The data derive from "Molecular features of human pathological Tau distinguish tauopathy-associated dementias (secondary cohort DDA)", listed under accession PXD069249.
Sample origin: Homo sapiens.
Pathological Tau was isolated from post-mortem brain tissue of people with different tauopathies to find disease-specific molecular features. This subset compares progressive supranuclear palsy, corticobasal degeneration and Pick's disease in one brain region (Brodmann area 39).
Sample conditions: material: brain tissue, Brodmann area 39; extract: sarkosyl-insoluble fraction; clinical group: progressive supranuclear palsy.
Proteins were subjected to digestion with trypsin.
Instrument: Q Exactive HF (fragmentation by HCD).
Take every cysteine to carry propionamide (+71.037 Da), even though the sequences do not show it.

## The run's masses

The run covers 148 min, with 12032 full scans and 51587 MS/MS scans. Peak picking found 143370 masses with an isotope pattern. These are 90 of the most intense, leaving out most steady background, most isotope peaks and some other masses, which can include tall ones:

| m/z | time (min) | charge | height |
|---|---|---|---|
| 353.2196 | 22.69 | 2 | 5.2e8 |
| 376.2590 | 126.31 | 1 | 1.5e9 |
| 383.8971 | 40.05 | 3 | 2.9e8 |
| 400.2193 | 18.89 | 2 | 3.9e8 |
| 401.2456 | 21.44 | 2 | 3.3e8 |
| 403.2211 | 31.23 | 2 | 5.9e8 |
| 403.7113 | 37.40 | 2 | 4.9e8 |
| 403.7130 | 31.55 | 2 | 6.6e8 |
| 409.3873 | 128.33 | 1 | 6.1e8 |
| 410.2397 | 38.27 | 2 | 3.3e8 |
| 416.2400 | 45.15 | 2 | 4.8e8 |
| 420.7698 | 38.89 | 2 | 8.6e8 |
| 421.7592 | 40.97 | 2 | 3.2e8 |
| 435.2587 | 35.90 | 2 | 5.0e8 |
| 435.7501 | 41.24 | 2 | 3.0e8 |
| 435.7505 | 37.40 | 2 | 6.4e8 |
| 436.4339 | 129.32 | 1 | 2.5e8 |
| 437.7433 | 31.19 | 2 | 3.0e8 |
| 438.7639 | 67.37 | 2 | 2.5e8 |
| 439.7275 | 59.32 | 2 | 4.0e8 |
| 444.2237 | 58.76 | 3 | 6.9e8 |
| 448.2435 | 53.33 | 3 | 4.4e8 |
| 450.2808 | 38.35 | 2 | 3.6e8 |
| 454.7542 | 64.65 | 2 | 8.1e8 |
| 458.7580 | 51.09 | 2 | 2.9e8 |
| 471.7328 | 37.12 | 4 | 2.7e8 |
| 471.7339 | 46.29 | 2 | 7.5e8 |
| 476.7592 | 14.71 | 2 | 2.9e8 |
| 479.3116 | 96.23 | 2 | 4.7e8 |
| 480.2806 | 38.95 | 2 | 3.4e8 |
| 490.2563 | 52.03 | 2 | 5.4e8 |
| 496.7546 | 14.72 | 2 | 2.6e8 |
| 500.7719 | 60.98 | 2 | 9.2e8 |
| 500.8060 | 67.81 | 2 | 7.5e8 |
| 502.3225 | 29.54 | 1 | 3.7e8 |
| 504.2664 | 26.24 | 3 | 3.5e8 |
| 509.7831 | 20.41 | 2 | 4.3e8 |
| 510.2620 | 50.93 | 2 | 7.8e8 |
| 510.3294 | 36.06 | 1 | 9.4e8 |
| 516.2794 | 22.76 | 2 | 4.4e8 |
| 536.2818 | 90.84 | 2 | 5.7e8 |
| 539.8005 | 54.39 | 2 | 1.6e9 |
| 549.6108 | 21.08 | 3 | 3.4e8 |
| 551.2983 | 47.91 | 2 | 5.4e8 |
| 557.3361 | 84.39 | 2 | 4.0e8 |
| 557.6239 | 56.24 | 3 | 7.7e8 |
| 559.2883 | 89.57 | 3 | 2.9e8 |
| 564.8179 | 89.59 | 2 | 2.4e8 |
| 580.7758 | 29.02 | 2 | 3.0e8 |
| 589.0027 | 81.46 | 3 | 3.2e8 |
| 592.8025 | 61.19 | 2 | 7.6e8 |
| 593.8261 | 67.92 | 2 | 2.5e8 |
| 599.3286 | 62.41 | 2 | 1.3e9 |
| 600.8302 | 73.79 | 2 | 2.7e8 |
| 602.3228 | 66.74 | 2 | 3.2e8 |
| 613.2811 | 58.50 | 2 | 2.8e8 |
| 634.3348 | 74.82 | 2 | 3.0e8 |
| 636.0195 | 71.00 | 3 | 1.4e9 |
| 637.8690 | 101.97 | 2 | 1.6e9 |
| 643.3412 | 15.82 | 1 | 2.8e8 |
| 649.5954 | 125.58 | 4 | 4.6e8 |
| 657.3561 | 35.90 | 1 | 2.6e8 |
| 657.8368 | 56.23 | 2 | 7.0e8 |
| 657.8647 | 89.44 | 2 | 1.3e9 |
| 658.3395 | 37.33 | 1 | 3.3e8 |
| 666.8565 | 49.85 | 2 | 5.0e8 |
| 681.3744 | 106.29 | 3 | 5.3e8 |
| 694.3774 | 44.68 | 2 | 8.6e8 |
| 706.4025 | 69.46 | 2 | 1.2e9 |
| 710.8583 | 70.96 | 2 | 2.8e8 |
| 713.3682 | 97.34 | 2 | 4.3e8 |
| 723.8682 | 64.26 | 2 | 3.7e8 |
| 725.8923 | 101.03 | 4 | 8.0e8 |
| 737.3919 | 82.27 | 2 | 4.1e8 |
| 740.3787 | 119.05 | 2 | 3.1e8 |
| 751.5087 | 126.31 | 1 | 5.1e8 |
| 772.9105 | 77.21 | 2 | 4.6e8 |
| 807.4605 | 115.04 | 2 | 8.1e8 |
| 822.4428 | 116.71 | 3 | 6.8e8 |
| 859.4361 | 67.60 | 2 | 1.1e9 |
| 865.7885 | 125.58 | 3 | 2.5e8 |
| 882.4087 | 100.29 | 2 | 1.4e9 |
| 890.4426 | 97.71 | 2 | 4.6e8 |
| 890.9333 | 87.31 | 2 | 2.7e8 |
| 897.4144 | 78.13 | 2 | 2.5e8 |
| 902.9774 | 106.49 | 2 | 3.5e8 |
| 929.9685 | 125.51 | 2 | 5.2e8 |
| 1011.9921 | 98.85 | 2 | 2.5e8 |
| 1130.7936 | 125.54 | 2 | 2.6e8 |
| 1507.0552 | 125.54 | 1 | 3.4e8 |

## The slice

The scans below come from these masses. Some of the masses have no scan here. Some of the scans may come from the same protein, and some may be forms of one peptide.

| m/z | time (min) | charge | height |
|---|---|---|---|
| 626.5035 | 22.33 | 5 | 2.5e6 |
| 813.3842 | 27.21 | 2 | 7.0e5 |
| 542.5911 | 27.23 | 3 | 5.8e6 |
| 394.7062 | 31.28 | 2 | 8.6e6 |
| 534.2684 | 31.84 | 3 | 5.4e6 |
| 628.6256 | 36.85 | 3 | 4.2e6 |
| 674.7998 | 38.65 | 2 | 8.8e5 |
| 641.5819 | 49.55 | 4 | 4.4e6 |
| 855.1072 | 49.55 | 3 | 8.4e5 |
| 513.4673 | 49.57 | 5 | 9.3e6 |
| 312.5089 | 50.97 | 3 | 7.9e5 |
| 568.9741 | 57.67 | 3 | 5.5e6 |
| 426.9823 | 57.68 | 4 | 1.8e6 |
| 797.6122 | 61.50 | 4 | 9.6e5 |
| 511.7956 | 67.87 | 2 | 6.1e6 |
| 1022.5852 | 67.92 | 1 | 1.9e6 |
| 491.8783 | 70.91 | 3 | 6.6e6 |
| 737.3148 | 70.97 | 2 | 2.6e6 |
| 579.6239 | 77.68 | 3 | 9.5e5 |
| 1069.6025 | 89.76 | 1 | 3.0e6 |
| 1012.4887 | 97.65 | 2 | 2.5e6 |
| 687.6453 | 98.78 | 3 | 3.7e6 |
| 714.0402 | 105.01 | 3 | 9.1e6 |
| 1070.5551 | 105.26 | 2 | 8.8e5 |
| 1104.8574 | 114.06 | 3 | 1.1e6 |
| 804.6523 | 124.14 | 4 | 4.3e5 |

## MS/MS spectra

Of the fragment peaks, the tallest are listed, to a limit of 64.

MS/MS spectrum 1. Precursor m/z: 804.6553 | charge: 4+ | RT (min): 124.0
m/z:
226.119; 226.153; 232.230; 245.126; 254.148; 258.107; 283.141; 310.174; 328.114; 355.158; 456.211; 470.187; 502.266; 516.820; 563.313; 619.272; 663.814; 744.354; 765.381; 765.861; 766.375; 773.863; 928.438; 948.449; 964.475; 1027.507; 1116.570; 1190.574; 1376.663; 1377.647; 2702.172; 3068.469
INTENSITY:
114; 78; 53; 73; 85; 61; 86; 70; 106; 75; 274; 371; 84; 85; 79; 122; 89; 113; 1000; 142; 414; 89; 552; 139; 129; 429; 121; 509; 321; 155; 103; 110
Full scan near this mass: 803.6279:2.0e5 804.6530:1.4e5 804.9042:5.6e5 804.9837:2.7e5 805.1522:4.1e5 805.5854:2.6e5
Best match: DPQEPIM[+15.9949]KEEIFGPVLSVYVYPDDKYK - strong, 90%
From: Delta-1-pyrroline-5-carboxylate dehydrogenase, mitochondrial (ALDH4A1, P30038)
Fragment annotation: y2 = 310.174, y6 = 765.381, y7 = 928.438, y8 = 1027.507, y9 = 1190.574, y11 = 1376.663, b4 = 470.187, b11 2+ = 663.814, b13 2+ = 765.861, y7-NH3 2+ = 456.211, PQ internal = 226.119, GPV internal = 254.148, QE internal = 258.107, PDD internal = 328.114, PQE internal = 355.158, PDDKY internal = 619.272, PIM[+15.9949]KEE internal = 744.354

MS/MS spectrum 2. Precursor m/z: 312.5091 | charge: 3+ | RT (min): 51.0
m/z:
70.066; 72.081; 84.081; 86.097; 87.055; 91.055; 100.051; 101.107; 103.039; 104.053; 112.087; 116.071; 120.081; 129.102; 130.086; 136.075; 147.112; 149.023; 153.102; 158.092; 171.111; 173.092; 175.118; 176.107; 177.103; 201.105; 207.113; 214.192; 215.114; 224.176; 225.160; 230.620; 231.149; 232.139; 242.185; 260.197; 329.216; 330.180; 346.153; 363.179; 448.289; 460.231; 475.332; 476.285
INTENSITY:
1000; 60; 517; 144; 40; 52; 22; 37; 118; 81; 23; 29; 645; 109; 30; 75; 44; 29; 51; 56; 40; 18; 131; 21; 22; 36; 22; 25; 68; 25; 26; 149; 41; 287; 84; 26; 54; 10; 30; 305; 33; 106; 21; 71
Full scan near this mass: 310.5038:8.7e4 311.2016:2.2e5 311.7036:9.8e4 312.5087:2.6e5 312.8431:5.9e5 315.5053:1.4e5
Best match: KLSFPMGR - very strong, 99%
From: Synaptojanin-1 (SYNJ1, O43426)
Fragment annotation: y1 = 175.118, y2 = 232.139, y3 = 363.179, y4 = 460.231, y4 2+ = 230.620, b2 = 242.185, b3 = 329.216, b4 = 476.285, y1-NH3 = 158.092, y2-NH3 = 215.114, y3-NH3 = 346.153, b2-H2O = 224.176, b2-NH3 = 225.160, a1 = 101.107, a2 = 214.192, a4 = 448.289, Imm-P = 70.066, Imm-K-NH3 = 84.081, Imm-L/I = 86.097, Imm-M = 104.053, Imm-R-NH3 = 112.087, Imm-F = 120.081

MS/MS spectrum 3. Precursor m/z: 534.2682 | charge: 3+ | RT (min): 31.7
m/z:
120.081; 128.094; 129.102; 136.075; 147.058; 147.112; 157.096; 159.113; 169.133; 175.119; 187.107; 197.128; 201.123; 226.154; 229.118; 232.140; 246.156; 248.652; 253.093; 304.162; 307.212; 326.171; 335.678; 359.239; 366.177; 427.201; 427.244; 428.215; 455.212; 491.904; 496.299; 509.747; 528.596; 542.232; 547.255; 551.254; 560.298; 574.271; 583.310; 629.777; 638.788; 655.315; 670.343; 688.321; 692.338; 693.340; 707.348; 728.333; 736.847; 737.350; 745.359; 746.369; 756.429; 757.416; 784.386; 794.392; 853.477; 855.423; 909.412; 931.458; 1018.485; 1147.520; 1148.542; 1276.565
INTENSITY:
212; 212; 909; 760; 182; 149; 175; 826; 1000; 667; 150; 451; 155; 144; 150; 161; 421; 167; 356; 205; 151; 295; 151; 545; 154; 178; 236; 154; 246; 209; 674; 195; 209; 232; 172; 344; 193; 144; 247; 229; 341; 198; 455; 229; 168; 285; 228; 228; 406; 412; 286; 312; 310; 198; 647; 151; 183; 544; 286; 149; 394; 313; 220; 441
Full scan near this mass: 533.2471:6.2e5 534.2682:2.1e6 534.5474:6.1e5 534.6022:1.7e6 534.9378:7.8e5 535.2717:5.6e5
Best match: KPVEEYANCHLAR - very strong, 99%
From: Serotransferrin (TF, P02787)
Fragment annotation: y1 = 175.119, y2 = 246.156, y3 = 359.239, y4 = 496.299, y4 2+ = 248.652, y5 = 670.343, y5 2+ = 335.678, y6 = 784.386, y7 = 855.423, y7 2+ = 428.215, y8 = 1018.485, y8 2+ = 509.747, y9 = 1147.520, y9 2+ = 574.271, y10 = 1276.565, y10 2+ = 638.788, y11 2+ = 688.321, y12 2+ = 736.847, b2 = 226.154, b5 = 583.310, b6 = 746.369, b8 = 931.458, y10-H2O 2+ = 629.777, y12-NH3 2+ = 728.333, b3-H2O = 307.212, p-NH3 3+ = 528.596, PV-CO internal = 169.133, PV internal = 197.128, VE-CO internal = 201.123, VE internal = 229.118, PVE internal = 326.171, PVEE internal = 455.212, Imm-Y = 136.075, y12 2+ 13C = 737.350

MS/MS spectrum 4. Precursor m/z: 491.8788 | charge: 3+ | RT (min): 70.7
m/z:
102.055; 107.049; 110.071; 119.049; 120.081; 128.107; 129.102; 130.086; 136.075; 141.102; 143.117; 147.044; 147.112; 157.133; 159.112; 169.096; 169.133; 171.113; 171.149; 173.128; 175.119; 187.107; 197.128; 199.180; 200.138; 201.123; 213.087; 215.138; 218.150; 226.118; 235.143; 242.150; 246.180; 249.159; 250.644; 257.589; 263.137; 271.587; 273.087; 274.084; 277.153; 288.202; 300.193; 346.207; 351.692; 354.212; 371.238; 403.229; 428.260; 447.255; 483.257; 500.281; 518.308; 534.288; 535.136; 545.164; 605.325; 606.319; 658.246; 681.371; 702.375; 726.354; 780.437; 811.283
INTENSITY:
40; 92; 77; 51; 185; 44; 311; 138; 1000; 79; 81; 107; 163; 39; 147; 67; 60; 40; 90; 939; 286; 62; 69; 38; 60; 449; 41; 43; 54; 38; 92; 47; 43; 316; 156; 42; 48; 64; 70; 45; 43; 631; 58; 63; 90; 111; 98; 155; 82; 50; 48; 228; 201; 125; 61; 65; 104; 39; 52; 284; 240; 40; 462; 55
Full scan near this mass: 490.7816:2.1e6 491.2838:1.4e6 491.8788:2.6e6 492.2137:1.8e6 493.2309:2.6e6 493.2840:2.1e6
Best match: LYPPSAEYPDLR, carrying an iron(III) ion in place of three protons (+52.911 Da) at an undetermined site - strong, 90%
From: Creatine kinase U-type, mitochondrial (CKMT1A, P12532)
Fragment annotation: y1 = 175.119, y2 = 288.202, y3 = 403.229, y4 = 500.281, y4 2+ = 250.644, b2 = 277.153, b7 = 811.283, y4-NH3 = 483.257, a2 = 249.159, a3 = 346.207, PPSAE[+52.9115] internal = 535.136, Imm-Y = 136.075

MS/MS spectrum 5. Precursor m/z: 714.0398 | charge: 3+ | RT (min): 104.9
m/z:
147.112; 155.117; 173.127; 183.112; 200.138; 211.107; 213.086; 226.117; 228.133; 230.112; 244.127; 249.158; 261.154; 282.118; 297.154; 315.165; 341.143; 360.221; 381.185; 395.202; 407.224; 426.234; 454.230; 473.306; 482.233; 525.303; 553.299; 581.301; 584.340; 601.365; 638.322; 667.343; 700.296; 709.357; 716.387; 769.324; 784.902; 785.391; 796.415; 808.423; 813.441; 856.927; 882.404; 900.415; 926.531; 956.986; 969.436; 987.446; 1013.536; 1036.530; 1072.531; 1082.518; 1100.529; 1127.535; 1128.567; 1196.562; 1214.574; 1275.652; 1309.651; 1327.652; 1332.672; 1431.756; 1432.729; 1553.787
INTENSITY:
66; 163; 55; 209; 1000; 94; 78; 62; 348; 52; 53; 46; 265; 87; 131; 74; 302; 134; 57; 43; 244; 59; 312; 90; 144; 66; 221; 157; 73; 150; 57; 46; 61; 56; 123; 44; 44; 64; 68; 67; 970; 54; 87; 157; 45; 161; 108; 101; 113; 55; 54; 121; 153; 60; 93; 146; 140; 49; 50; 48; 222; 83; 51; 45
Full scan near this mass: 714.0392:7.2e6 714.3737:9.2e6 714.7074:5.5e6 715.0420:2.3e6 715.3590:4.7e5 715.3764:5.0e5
Best match: NLSLSGHVGFDSLPDQLVNK - very strong, 99%
From: Septin-11 (SEPTIN11, Q9NVA2)
Fragment annotation: y1 = 147.112, y2 = 261.154, y3 = 360.221, y4 = 473.306, y5 = 601.365, y6 = 716.387, y7 = 813.441, y7 2+ = 407.224, y8 = 926.531, y11 = 1275.652, y11 2+ = 638.322, y12 = 1332.672, y14 2+ = 784.902, y16 2+ = 856.927, y18 2+ = 956.986, y19 2+ = 1013.536, b2 = 228.133, b3 = 315.165, b7 = 709.357, b8 = 808.423, b11 = 1127.535, b12 = 1214.574, b13 = 1327.652, y2-NH3 = 244.127, y5-NH3 = 584.340, y7-NH3 = 796.415, b2-NH3 = 211.107, b3-H2O = 297.154, b12-H2O = 1196.562, b13-H2O = 1309.651, a2 = 200.138, PD internal = 213.086, SGH internal = 282.118, PDQ internal = 341.143, SGHV internal = 381.185, LSGH internal = 395.202, LPDQ internal = 454.230, PDQLV internal = 553.299

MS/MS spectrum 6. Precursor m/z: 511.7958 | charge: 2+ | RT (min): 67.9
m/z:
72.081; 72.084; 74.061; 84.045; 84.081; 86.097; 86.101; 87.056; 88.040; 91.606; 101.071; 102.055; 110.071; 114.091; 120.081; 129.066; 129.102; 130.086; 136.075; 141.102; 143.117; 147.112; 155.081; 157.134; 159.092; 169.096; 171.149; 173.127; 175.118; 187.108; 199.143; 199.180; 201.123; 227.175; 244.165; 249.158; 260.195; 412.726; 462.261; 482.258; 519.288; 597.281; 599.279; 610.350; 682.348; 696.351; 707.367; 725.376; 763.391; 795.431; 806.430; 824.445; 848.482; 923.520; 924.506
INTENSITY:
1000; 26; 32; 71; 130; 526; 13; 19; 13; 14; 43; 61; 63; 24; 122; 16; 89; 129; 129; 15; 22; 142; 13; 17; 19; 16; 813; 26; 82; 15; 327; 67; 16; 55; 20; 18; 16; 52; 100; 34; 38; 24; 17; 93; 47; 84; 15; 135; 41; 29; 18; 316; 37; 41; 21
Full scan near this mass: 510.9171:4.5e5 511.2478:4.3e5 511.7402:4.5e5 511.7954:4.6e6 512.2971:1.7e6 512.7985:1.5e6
Best match: VVVDALSGLK with a sodium ion in place of a proton (+21.982 Da) (unlocalised) - strong, 90%
From: Creatine kinase U-type, mitochondrial (CKMT1A, P12532)
Fragment annotation: y1 = 147.112, y2 = 260.195, y7 = 725.376, y8 = 824.445, y8 2+ = 412.726, y9 = 923.520, y9 2+ = 462.261, b2 = 199.143, b8 = 763.391, y1-H2O = 129.102, y1-NH3 = 130.086, y7-H2O = 707.367, y8-H2O = 806.430, a2 = 171.149, LS-CO internal = 173.127, LS internal = 201.123, Imm-V = 72.081, Imm-K-NH3 = 84.081, Imm-L/I = 86.097

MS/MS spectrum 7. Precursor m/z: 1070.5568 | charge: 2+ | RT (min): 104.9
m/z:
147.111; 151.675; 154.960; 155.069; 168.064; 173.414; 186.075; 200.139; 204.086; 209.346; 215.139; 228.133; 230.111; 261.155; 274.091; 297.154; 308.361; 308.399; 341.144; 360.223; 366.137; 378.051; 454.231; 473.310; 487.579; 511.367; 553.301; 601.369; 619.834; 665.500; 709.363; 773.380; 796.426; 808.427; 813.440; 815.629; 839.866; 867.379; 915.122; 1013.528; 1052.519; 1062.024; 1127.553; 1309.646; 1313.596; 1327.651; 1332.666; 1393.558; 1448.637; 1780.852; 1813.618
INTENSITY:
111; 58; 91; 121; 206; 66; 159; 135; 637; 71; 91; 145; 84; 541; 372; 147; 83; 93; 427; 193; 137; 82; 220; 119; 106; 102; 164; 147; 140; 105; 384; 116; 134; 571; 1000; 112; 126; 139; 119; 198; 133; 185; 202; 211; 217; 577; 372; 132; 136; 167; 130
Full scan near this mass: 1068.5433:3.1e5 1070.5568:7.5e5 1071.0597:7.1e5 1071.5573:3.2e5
Same neutral mass as scan 5, in a different charge state and at about the same time. Recurring here: scan 5's y1, y2, y3, y4, y5, y7, y12 and y19 2+.
Best match: NLSLSGHVGFDSLPDQLVNK - very strong, 99%
From: Septin-11 (SEPTIN11, Q9NVA2)
Fragment annotation: y1 = 147.111, y2 = 261.155, y3 = 360.223, y4 = 473.310, y5 = 601.369, y7 = 813.440, y12 = 1332.666, y19 2+ = 1013.528, b2 = 228.133, b7 = 709.363, b8 = 808.427, b11 = 1127.553, b13 = 1327.651, b17 = 1780.852, y7-NH3 = 796.426, b3-H2O = 297.154, b13-H2O = 1309.646, a2 = 200.139, p-NH3 2+ = 1062.024, PDQ internal = 341.144, LPDQ internal = 454.231

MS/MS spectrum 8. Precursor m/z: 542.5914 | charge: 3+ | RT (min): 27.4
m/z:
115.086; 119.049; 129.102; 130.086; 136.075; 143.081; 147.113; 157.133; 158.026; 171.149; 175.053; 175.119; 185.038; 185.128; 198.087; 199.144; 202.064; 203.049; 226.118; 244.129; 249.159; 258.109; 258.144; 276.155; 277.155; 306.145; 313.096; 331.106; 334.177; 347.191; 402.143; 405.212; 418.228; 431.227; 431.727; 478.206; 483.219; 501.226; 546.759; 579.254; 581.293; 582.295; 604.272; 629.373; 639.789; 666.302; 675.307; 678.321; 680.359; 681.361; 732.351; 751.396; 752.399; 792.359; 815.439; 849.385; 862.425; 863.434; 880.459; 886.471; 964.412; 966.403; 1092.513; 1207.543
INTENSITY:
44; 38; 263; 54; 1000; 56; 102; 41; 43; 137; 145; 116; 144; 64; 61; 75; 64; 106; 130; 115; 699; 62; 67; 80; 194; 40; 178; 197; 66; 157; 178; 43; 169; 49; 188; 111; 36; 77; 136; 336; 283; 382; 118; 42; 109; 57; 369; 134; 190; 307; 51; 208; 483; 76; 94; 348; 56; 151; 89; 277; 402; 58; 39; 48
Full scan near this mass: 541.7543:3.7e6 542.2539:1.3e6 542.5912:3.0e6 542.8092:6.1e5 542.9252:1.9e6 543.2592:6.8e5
Best match: YLAADKDGNVTCER - very strong, 99%
From: Fascin (FSCN1, Q16658)
Fragment annotation: y1 = 175.119, y3 = 478.206, y4 = 579.254, y5 = 678.321, y6 = 792.359, y7 = 849.385, y8 = 964.412, y9 = 1092.513, y9 2+ = 546.759, y10 = 1207.543, y10 2+ = 604.272, y11 2+ = 639.789, y12 2+ = 675.307, b2 = 277.155, y12-H2O 2+ = 666.302, a2 = 249.159, AA-CO internal = 115.086, AA internal = 143.081, LA-CO internal = 157.133, LA internal = 185.128, DK internal = 244.129, AAD internal = 258.109, Imm-Y = 136.075

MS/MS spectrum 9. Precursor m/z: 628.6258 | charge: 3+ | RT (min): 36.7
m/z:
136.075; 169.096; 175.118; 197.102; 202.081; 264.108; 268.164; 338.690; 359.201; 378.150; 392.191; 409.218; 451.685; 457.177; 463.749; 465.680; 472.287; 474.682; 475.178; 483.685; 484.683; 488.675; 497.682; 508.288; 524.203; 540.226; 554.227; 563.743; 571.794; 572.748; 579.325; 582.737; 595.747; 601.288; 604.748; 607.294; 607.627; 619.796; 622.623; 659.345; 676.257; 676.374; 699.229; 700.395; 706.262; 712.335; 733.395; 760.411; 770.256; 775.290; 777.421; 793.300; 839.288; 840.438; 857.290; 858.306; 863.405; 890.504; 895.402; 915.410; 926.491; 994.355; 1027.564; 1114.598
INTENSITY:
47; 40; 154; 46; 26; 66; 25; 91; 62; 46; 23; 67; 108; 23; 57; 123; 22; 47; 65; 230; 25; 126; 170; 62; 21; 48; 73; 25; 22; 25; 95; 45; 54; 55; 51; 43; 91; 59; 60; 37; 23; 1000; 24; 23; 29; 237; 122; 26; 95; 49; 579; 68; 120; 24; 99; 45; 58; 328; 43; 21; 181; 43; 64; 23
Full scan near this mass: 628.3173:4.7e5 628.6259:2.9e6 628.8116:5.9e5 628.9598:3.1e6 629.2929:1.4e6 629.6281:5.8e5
Best match: [+27.9949]-HNNCMASHLTPAVYAR - strong, 85%
From: Creatine kinase U-type, mitochondrial (CKMT1A, P12532)
Fragment annotation: y1 = 175.118, y3 = 409.218, y4 = 508.288, y5 = 579.325, y6 = 676.374, y6 2+ = 338.690, y7 = 777.421, y8 = 890.504, y9 = 1027.564, y10 = 1114.598, b5 = 699.229, b7 = 857.290, b8 = 994.355, b8 2+ = 497.682, b9 2+ = 554.227, b10 2+ = 604.748, y3-NH3 = 392.191, y6-NH3 = 659.345, b7-H2O = 839.288, b8-H2O 2+ = 488.675, b10-H2O 2+ = 595.747, p-H2O 3+ = 622.623, PA internal = 169.096, PAV internal = 268.164, Imm-Y = 136.075

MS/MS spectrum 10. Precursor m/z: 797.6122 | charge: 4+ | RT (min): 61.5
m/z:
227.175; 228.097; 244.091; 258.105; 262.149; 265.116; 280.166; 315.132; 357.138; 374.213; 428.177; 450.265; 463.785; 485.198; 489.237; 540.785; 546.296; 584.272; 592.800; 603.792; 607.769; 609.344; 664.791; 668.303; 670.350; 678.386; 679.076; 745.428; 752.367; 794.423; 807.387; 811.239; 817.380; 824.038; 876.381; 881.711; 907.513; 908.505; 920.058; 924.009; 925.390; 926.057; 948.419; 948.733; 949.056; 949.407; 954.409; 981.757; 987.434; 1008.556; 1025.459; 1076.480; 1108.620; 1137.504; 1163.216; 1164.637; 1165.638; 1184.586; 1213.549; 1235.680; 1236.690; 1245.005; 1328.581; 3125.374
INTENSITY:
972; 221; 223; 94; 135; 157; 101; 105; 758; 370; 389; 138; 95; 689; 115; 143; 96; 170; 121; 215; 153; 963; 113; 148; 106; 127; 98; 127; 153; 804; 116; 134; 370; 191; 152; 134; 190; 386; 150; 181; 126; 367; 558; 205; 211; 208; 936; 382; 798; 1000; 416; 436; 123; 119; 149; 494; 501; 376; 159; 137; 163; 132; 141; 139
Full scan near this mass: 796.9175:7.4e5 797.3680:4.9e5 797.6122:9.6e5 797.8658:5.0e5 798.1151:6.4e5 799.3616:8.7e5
Best match: LLVSMCQGNRDENQSIN[+0.9840]HQMAQEDAQR - moderate, 75%
From: Annexin A7 (ANXA7, P20073), if the peptide is right
Fragment annotation: y3 = 374.213, y4 = 489.237, y7 = 817.380, y8 = 948.419, y9 = 1076.480, y10 = 1213.549, y11 = 1328.581, y11 2+ = 664.791, y21 3+ = 824.038, y26 3+ = 1025.459, b2 = 227.175, DAQ internal = 315.132

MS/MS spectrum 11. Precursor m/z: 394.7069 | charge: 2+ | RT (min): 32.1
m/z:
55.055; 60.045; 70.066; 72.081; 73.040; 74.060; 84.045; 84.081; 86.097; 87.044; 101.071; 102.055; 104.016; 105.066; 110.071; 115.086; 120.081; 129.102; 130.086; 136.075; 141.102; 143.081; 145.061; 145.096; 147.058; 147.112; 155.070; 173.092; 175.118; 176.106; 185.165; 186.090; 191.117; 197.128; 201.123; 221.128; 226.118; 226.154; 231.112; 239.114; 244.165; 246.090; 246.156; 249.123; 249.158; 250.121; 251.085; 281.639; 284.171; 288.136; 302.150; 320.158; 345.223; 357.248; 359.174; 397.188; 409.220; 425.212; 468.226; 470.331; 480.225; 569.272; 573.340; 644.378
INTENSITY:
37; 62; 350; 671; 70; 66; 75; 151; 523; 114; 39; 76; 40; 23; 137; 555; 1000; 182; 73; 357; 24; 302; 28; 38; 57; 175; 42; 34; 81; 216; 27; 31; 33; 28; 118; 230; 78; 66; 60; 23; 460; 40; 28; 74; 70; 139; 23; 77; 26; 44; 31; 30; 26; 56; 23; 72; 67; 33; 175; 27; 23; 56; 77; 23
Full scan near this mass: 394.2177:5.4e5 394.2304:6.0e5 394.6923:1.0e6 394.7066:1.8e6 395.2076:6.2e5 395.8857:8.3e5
Best match: unassigned

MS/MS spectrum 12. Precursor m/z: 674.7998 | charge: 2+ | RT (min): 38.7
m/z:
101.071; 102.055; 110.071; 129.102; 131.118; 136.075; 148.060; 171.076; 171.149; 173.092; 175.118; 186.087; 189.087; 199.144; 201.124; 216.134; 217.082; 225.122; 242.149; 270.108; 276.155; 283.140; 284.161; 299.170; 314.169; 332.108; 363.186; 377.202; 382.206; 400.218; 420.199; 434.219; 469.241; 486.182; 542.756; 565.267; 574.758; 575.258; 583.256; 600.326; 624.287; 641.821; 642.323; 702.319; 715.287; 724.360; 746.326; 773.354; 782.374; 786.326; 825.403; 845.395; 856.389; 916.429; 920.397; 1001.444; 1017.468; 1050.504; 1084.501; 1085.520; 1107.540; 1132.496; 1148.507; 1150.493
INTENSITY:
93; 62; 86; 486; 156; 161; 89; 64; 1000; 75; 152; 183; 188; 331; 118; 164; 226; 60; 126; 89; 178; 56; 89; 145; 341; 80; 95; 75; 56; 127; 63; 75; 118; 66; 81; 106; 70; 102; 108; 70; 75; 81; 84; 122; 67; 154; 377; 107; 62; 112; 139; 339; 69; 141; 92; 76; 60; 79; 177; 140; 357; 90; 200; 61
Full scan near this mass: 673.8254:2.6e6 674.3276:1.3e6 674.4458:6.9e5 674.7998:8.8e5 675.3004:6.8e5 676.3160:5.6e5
Best match: SEDTAVYYCAR - strong, 90%
From: Immunoglobulin heavy variable 1-69D (IGHV1-69D, A0A0B4J2H0) (or a close relative)
Fragment annotation: y1 = 175.118, y3 = 420.199, y4 = 583.256, y5 = 746.326, y6 = 845.395, y7 = 916.429, y8 = 1017.468, y9 = 1132.496, b2 = 217.082, b3 = 332.108, b5-H2O = 486.182, a2 = 189.087, Imm-E = 102.055, Imm-Y = 136.075
Probable second peptide in the scan: VVDLM[+15.9949]AHMASKE [z=2] - y1 = 148.060, b2 = 199.144, y2 = 276.155, b3 = 314.169, y3 = 363.186, y4 = 434.219, y6 = 702.319, y7 = 773.354, y8 = 920.397, y10 = 1148.507

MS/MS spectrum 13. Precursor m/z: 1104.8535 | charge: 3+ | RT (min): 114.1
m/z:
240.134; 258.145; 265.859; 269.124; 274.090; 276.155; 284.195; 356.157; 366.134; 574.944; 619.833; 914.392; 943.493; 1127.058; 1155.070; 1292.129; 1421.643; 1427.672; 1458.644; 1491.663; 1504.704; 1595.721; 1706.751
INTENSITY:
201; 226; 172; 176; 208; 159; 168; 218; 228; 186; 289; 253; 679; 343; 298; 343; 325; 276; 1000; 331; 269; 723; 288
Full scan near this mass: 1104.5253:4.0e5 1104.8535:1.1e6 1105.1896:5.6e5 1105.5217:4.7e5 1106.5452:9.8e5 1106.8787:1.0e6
Best match: SLGPNSCSAN[+0.9840]GPGLYLIHGPNLYCYSDVEK isolated at M+1 - very weak, 35% or SLGPNSCSANGPGLYLIHGPNLYCYSDVEK isolated at M+2 - very weak, 15% or SLGPN[+0.9840]SCSANGPGLYLIHGPNLYCYSDVEK isolated at M+1 - very weak, 10%
Deamidation and a 13C precursor both add about 1 Da.
From: Hemopexin (HPX, P02790), if the peptide is right
Fragment annotation (first sequence): y2 = 276.155, y7 = 914.392, y12 = 1458.644, y13 = 1595.721, y20 2+ = 1155.070, b3 = 258.145, b3-H2O = 240.134, GPN internal = 269.124, GPNS internal = 356.157

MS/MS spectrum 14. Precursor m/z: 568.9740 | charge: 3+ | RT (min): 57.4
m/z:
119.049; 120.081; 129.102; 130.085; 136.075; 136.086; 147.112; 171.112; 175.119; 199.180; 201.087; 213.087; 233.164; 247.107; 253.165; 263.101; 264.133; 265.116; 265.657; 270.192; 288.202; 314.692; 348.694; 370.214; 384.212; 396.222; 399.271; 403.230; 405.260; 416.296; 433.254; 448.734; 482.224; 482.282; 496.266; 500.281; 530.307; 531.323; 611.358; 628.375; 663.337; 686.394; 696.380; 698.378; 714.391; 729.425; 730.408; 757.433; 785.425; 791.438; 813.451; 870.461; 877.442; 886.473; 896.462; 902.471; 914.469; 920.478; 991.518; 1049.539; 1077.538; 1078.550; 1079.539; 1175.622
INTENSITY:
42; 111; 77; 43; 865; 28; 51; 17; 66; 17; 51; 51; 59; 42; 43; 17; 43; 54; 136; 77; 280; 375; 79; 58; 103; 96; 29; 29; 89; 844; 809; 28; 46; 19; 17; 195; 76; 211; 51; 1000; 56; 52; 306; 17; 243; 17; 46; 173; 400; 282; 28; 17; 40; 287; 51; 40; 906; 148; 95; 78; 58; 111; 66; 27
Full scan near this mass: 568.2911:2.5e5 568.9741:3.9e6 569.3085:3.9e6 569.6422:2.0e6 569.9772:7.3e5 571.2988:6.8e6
Best match: RLYPPSAEYPDLRK - very strong, 99%
From: Creatine kinase U-type, mitochondrial (CKMT1A, P12532)
Fragment annotation: y1 = 147.112, y3 = 416.296, y4 = 531.323, y5 = 628.375, y5 2+ = 314.692, y6 = 791.438, y6 2+ = 396.222, y7 = 920.478, y8 = 991.518, y8 2+ = 496.266, y9 = 1078.550, b2 = 270.192, b3 = 433.254, b4 = 530.307, b4 2+ = 265.657, b6 = 714.391, b7 = 785.425, b8 = 914.469, b9 = 1077.538, y1-H2O = 129.102, y1-NH3 = 130.085, y3-NH3 = 399.271, y7-H2O = 902.471, b2-NH3 = 253.165, b6-H2O = 696.380, b6-H2O 2+ = 348.694, b7-H2O 2+ = 384.212, b8-H2O = 896.462, b8-H2O 2+ = 448.734, a3 = 405.260, a6 = 686.394, a7 = 757.433, a8 = 886.473, a9 = 1049.539, AE internal = 201.087, PD internal = 213.087, PPSAE internal = 482.224, Imm-Y = 136.075

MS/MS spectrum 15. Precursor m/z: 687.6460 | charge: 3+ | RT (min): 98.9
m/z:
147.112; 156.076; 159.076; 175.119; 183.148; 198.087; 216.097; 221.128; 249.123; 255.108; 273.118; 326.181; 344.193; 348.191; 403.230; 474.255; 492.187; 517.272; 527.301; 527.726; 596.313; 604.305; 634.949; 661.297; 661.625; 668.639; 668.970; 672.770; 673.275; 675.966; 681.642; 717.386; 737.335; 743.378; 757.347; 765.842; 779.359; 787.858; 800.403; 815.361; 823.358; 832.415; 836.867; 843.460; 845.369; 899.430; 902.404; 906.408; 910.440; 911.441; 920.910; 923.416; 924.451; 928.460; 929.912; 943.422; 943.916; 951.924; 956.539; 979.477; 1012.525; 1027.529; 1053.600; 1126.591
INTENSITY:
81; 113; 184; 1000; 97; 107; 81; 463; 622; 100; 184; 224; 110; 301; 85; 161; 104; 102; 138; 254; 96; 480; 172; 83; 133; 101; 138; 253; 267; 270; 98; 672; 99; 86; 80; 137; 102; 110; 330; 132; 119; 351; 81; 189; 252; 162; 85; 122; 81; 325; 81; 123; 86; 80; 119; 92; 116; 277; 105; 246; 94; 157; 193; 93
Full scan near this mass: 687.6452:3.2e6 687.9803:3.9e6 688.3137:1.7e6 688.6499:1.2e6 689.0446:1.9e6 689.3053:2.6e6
Best match: no confident match

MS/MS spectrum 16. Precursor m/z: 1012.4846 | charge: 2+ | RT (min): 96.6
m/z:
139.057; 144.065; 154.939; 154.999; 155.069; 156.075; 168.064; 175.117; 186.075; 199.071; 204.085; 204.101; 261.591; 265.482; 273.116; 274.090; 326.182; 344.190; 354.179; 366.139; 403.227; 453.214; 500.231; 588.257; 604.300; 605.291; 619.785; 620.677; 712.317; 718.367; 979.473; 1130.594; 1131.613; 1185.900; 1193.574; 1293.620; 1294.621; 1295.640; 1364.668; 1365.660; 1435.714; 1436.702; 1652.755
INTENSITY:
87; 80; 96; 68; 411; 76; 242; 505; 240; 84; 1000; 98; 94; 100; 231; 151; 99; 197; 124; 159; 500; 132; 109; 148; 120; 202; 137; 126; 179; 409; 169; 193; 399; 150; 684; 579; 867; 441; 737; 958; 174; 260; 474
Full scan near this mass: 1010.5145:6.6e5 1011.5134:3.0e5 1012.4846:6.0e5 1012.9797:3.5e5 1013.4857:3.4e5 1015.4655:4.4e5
Best match: GTGGVDTAATGGVFDISN[+0.9840]LDR - very strong, 98%
From: Creatine kinase U-type, mitochondrial (CKMT1A, P12532)
Fragment annotation: y1 = 175.117, y3 = 403.227, y5 = 605.291, y6 = 718.367, y11 = 1193.574, y12 = 1294.621, y13 = 1365.660, y14 = 1436.702, y16 = 1652.755, b4 = 273.116, b7 = 588.257, b5-H2O = 354.179, b9-H2O = 712.317

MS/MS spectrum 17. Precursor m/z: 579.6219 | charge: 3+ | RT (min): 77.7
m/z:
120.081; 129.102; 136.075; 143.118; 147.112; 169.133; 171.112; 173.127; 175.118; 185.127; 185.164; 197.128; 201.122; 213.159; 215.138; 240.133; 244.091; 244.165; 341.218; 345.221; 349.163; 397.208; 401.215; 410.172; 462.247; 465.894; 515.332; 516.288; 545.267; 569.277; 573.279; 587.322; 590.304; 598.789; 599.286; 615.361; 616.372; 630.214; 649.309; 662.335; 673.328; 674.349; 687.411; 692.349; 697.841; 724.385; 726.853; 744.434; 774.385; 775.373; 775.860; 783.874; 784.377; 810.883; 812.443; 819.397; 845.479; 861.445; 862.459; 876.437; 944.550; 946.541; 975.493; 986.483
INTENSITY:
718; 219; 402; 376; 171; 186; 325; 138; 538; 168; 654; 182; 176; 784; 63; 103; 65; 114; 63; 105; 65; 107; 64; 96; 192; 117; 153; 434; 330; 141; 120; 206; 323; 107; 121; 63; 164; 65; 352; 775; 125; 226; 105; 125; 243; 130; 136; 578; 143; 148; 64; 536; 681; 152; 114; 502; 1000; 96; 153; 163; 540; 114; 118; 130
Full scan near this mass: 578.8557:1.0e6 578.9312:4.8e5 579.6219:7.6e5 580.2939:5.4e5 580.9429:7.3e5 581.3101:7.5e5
Best match: VANEPVLAFTQGSPER with a sodium ion in place of a proton (+21.982 Da); the site is not settled - strong, 90%
From: Delta-1-pyrroline-5-carboxylate dehydrogenase, mitochondrial (ALDH4A1, P30038)
Fragment annotation: y1 = 175.118, y3 = 401.215, y5 = 545.267, y6 = 673.328, y7 = 774.385, y13 2+ = 726.853, y14 2+ = 783.874, y15 2+ = 819.397, b2 = 171.112, y14-NH3 2+ = 775.373, y15-NH3 2+ = 810.883, a2 = 143.118, Imm-F = 120.081, y14 2+ 13C = 784.377

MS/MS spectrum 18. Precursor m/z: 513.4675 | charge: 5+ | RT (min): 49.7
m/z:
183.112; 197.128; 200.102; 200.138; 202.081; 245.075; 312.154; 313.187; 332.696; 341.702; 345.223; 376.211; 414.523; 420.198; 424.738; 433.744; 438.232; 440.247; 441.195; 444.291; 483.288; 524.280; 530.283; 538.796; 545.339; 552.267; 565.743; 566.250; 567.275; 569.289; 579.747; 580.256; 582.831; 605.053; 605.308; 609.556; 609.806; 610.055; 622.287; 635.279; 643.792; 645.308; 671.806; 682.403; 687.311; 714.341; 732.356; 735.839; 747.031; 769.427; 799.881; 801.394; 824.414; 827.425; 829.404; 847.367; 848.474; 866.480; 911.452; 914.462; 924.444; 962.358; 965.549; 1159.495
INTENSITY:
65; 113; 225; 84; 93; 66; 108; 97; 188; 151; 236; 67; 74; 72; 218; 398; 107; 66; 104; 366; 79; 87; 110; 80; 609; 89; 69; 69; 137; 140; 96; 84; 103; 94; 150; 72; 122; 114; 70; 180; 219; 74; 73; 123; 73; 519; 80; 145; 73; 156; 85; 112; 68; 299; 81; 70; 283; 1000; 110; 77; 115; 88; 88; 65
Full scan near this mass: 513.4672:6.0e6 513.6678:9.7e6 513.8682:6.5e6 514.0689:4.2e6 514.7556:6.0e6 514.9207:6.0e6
Best match: KPVDEYKDCHLAQVPSHTVVAR - very strong, 99%
From: Serotransferrin (TF, P02787)
Fragment annotation: y3 = 345.223, y4 = 444.291, y5 = 545.339, y6 = 682.403, y6 2+ = 341.702, y7 = 769.427, y8 = 866.480, y8 2+ = 433.744, y9 = 965.549, y14 3+ = 530.283, y19 3+ = 747.031, b4 = 440.247, b5 = 569.289, b6 = 732.356, b10 2+ = 643.792, b13 2+ = 799.881, y6-H2O 2+ = 332.696, y7-H2O 2+ = 376.211, y8-H2O = 848.474, y8-H2O 2+ = 424.738, y10-NH3 2+ = 538.796, b5-NH3 = 552.267, b6-H2O = 714.341, b10-NH3 2+ = 635.279, PV internal = 197.128, AQ internal = 200.102, DE internal = 245.075, PVD internal = 312.154, LAQ internal = 313.187, PVDE internal = 441.195

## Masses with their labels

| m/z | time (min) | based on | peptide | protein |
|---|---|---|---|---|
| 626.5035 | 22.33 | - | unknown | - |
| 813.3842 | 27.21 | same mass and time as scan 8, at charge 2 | YLAADKDGNVTCER | FSCN1 |
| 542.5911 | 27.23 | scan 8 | YLAADKDGNVTCER | FSCN1 |
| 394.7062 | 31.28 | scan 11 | unknown | - |
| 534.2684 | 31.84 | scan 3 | KPVEEYANCHLAR | TF |
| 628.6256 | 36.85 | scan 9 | [+27.9949]-HNNCMASHLTPAVYAR | CKMT1A |
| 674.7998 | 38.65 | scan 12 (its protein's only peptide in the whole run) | SEDTAVYYCAR | IGHV1-69D (or a close relative) (rests on one peptide) |
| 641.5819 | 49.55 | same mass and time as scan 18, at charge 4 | KPVDEYKDCHLAQVPSHTVVAR | TF |
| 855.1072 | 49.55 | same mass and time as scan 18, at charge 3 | KPVDEYKDCHLAQVPSHTVVAR | TF |
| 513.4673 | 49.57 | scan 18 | KPVDEYKDCHLAQVPSHTVVAR | TF |
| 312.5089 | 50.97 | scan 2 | KLSFPMGR | SYNJ1 |
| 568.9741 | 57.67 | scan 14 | RLYPPSAEYPDLRK | CKMT1A |
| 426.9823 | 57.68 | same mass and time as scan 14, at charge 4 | RLYPPSAEYPDLRK | CKMT1A |
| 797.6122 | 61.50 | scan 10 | LLVSMCQGNRDENQSIN[+0.9840]HQMAQEDAQR (uncertain) | ANXA7, if the peptide is right |
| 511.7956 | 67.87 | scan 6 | VVVDALSGLK with a sodium ion in place of a proton (+21.982 Da) (unlocalised) | CKMT1A |
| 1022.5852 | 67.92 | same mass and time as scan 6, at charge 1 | VVVDALSGLK plus a sodium ion in place of a proton (+21.982 Da), site not determined | CKMT1A |
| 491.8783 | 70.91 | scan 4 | LYPPSAEYPDLR with an iron(III) ion in place of three protons (+52.911 Da); the site is not settled | CKMT1A |
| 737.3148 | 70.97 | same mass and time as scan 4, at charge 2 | LYPPSAEYPDLR with an iron(III) ion in place of three protons (+52.911 Da); the site is not settled | CKMT1A |
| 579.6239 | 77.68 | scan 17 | VANEPVLAFTQGSPER with a sodium ion in place of a proton (+21.982 Da) (unlocalised) | ALDH4A1 |
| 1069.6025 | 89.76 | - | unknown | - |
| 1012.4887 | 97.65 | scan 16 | GTGGVDTAATGGVFDISN[+0.9840]LDR | CKMT1A |
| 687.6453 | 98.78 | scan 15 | unknown | - |
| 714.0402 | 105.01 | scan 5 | NLSLSGHVGFDSLPDQLVNK | SEPTIN11 |
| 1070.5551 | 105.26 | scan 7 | NLSLSGHVGFDSLPDQLVNK | SEPTIN11 |
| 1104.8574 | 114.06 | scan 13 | SLGPNSCSAN[+0.9840]GPGLYLIHGPNLYCYSDVEK isolated at M+1 (only a guess) | HPX, if the peptide is right |
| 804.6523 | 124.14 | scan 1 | DPQEPIM[+15.9949]KEEIFGPVLSVYVYPDDKYK | ALDH4A1 |

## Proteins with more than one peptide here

- Scans 1 and 17: 2 peptides of Delta-1-pyrroline-5-carboxylate dehydrogenase, mitochondrial (ALDH4A1, P30038). These scans cover residues 32-47 and 438-464 of its 563 residues.
- Scans 3 and 18: 2 peptides of Serotransferrin (TF, P02787). These scans cover residues 252-273 and 588-600 of its 698 residues.
- Scans 4, 6, 9, 14 and 16: 5 peptides of Creatine kinase U-type, mitochondrial (CKMT1A, P12532). These scans cover residues 45-74, 190-199 and 354-374 of its 417 residues.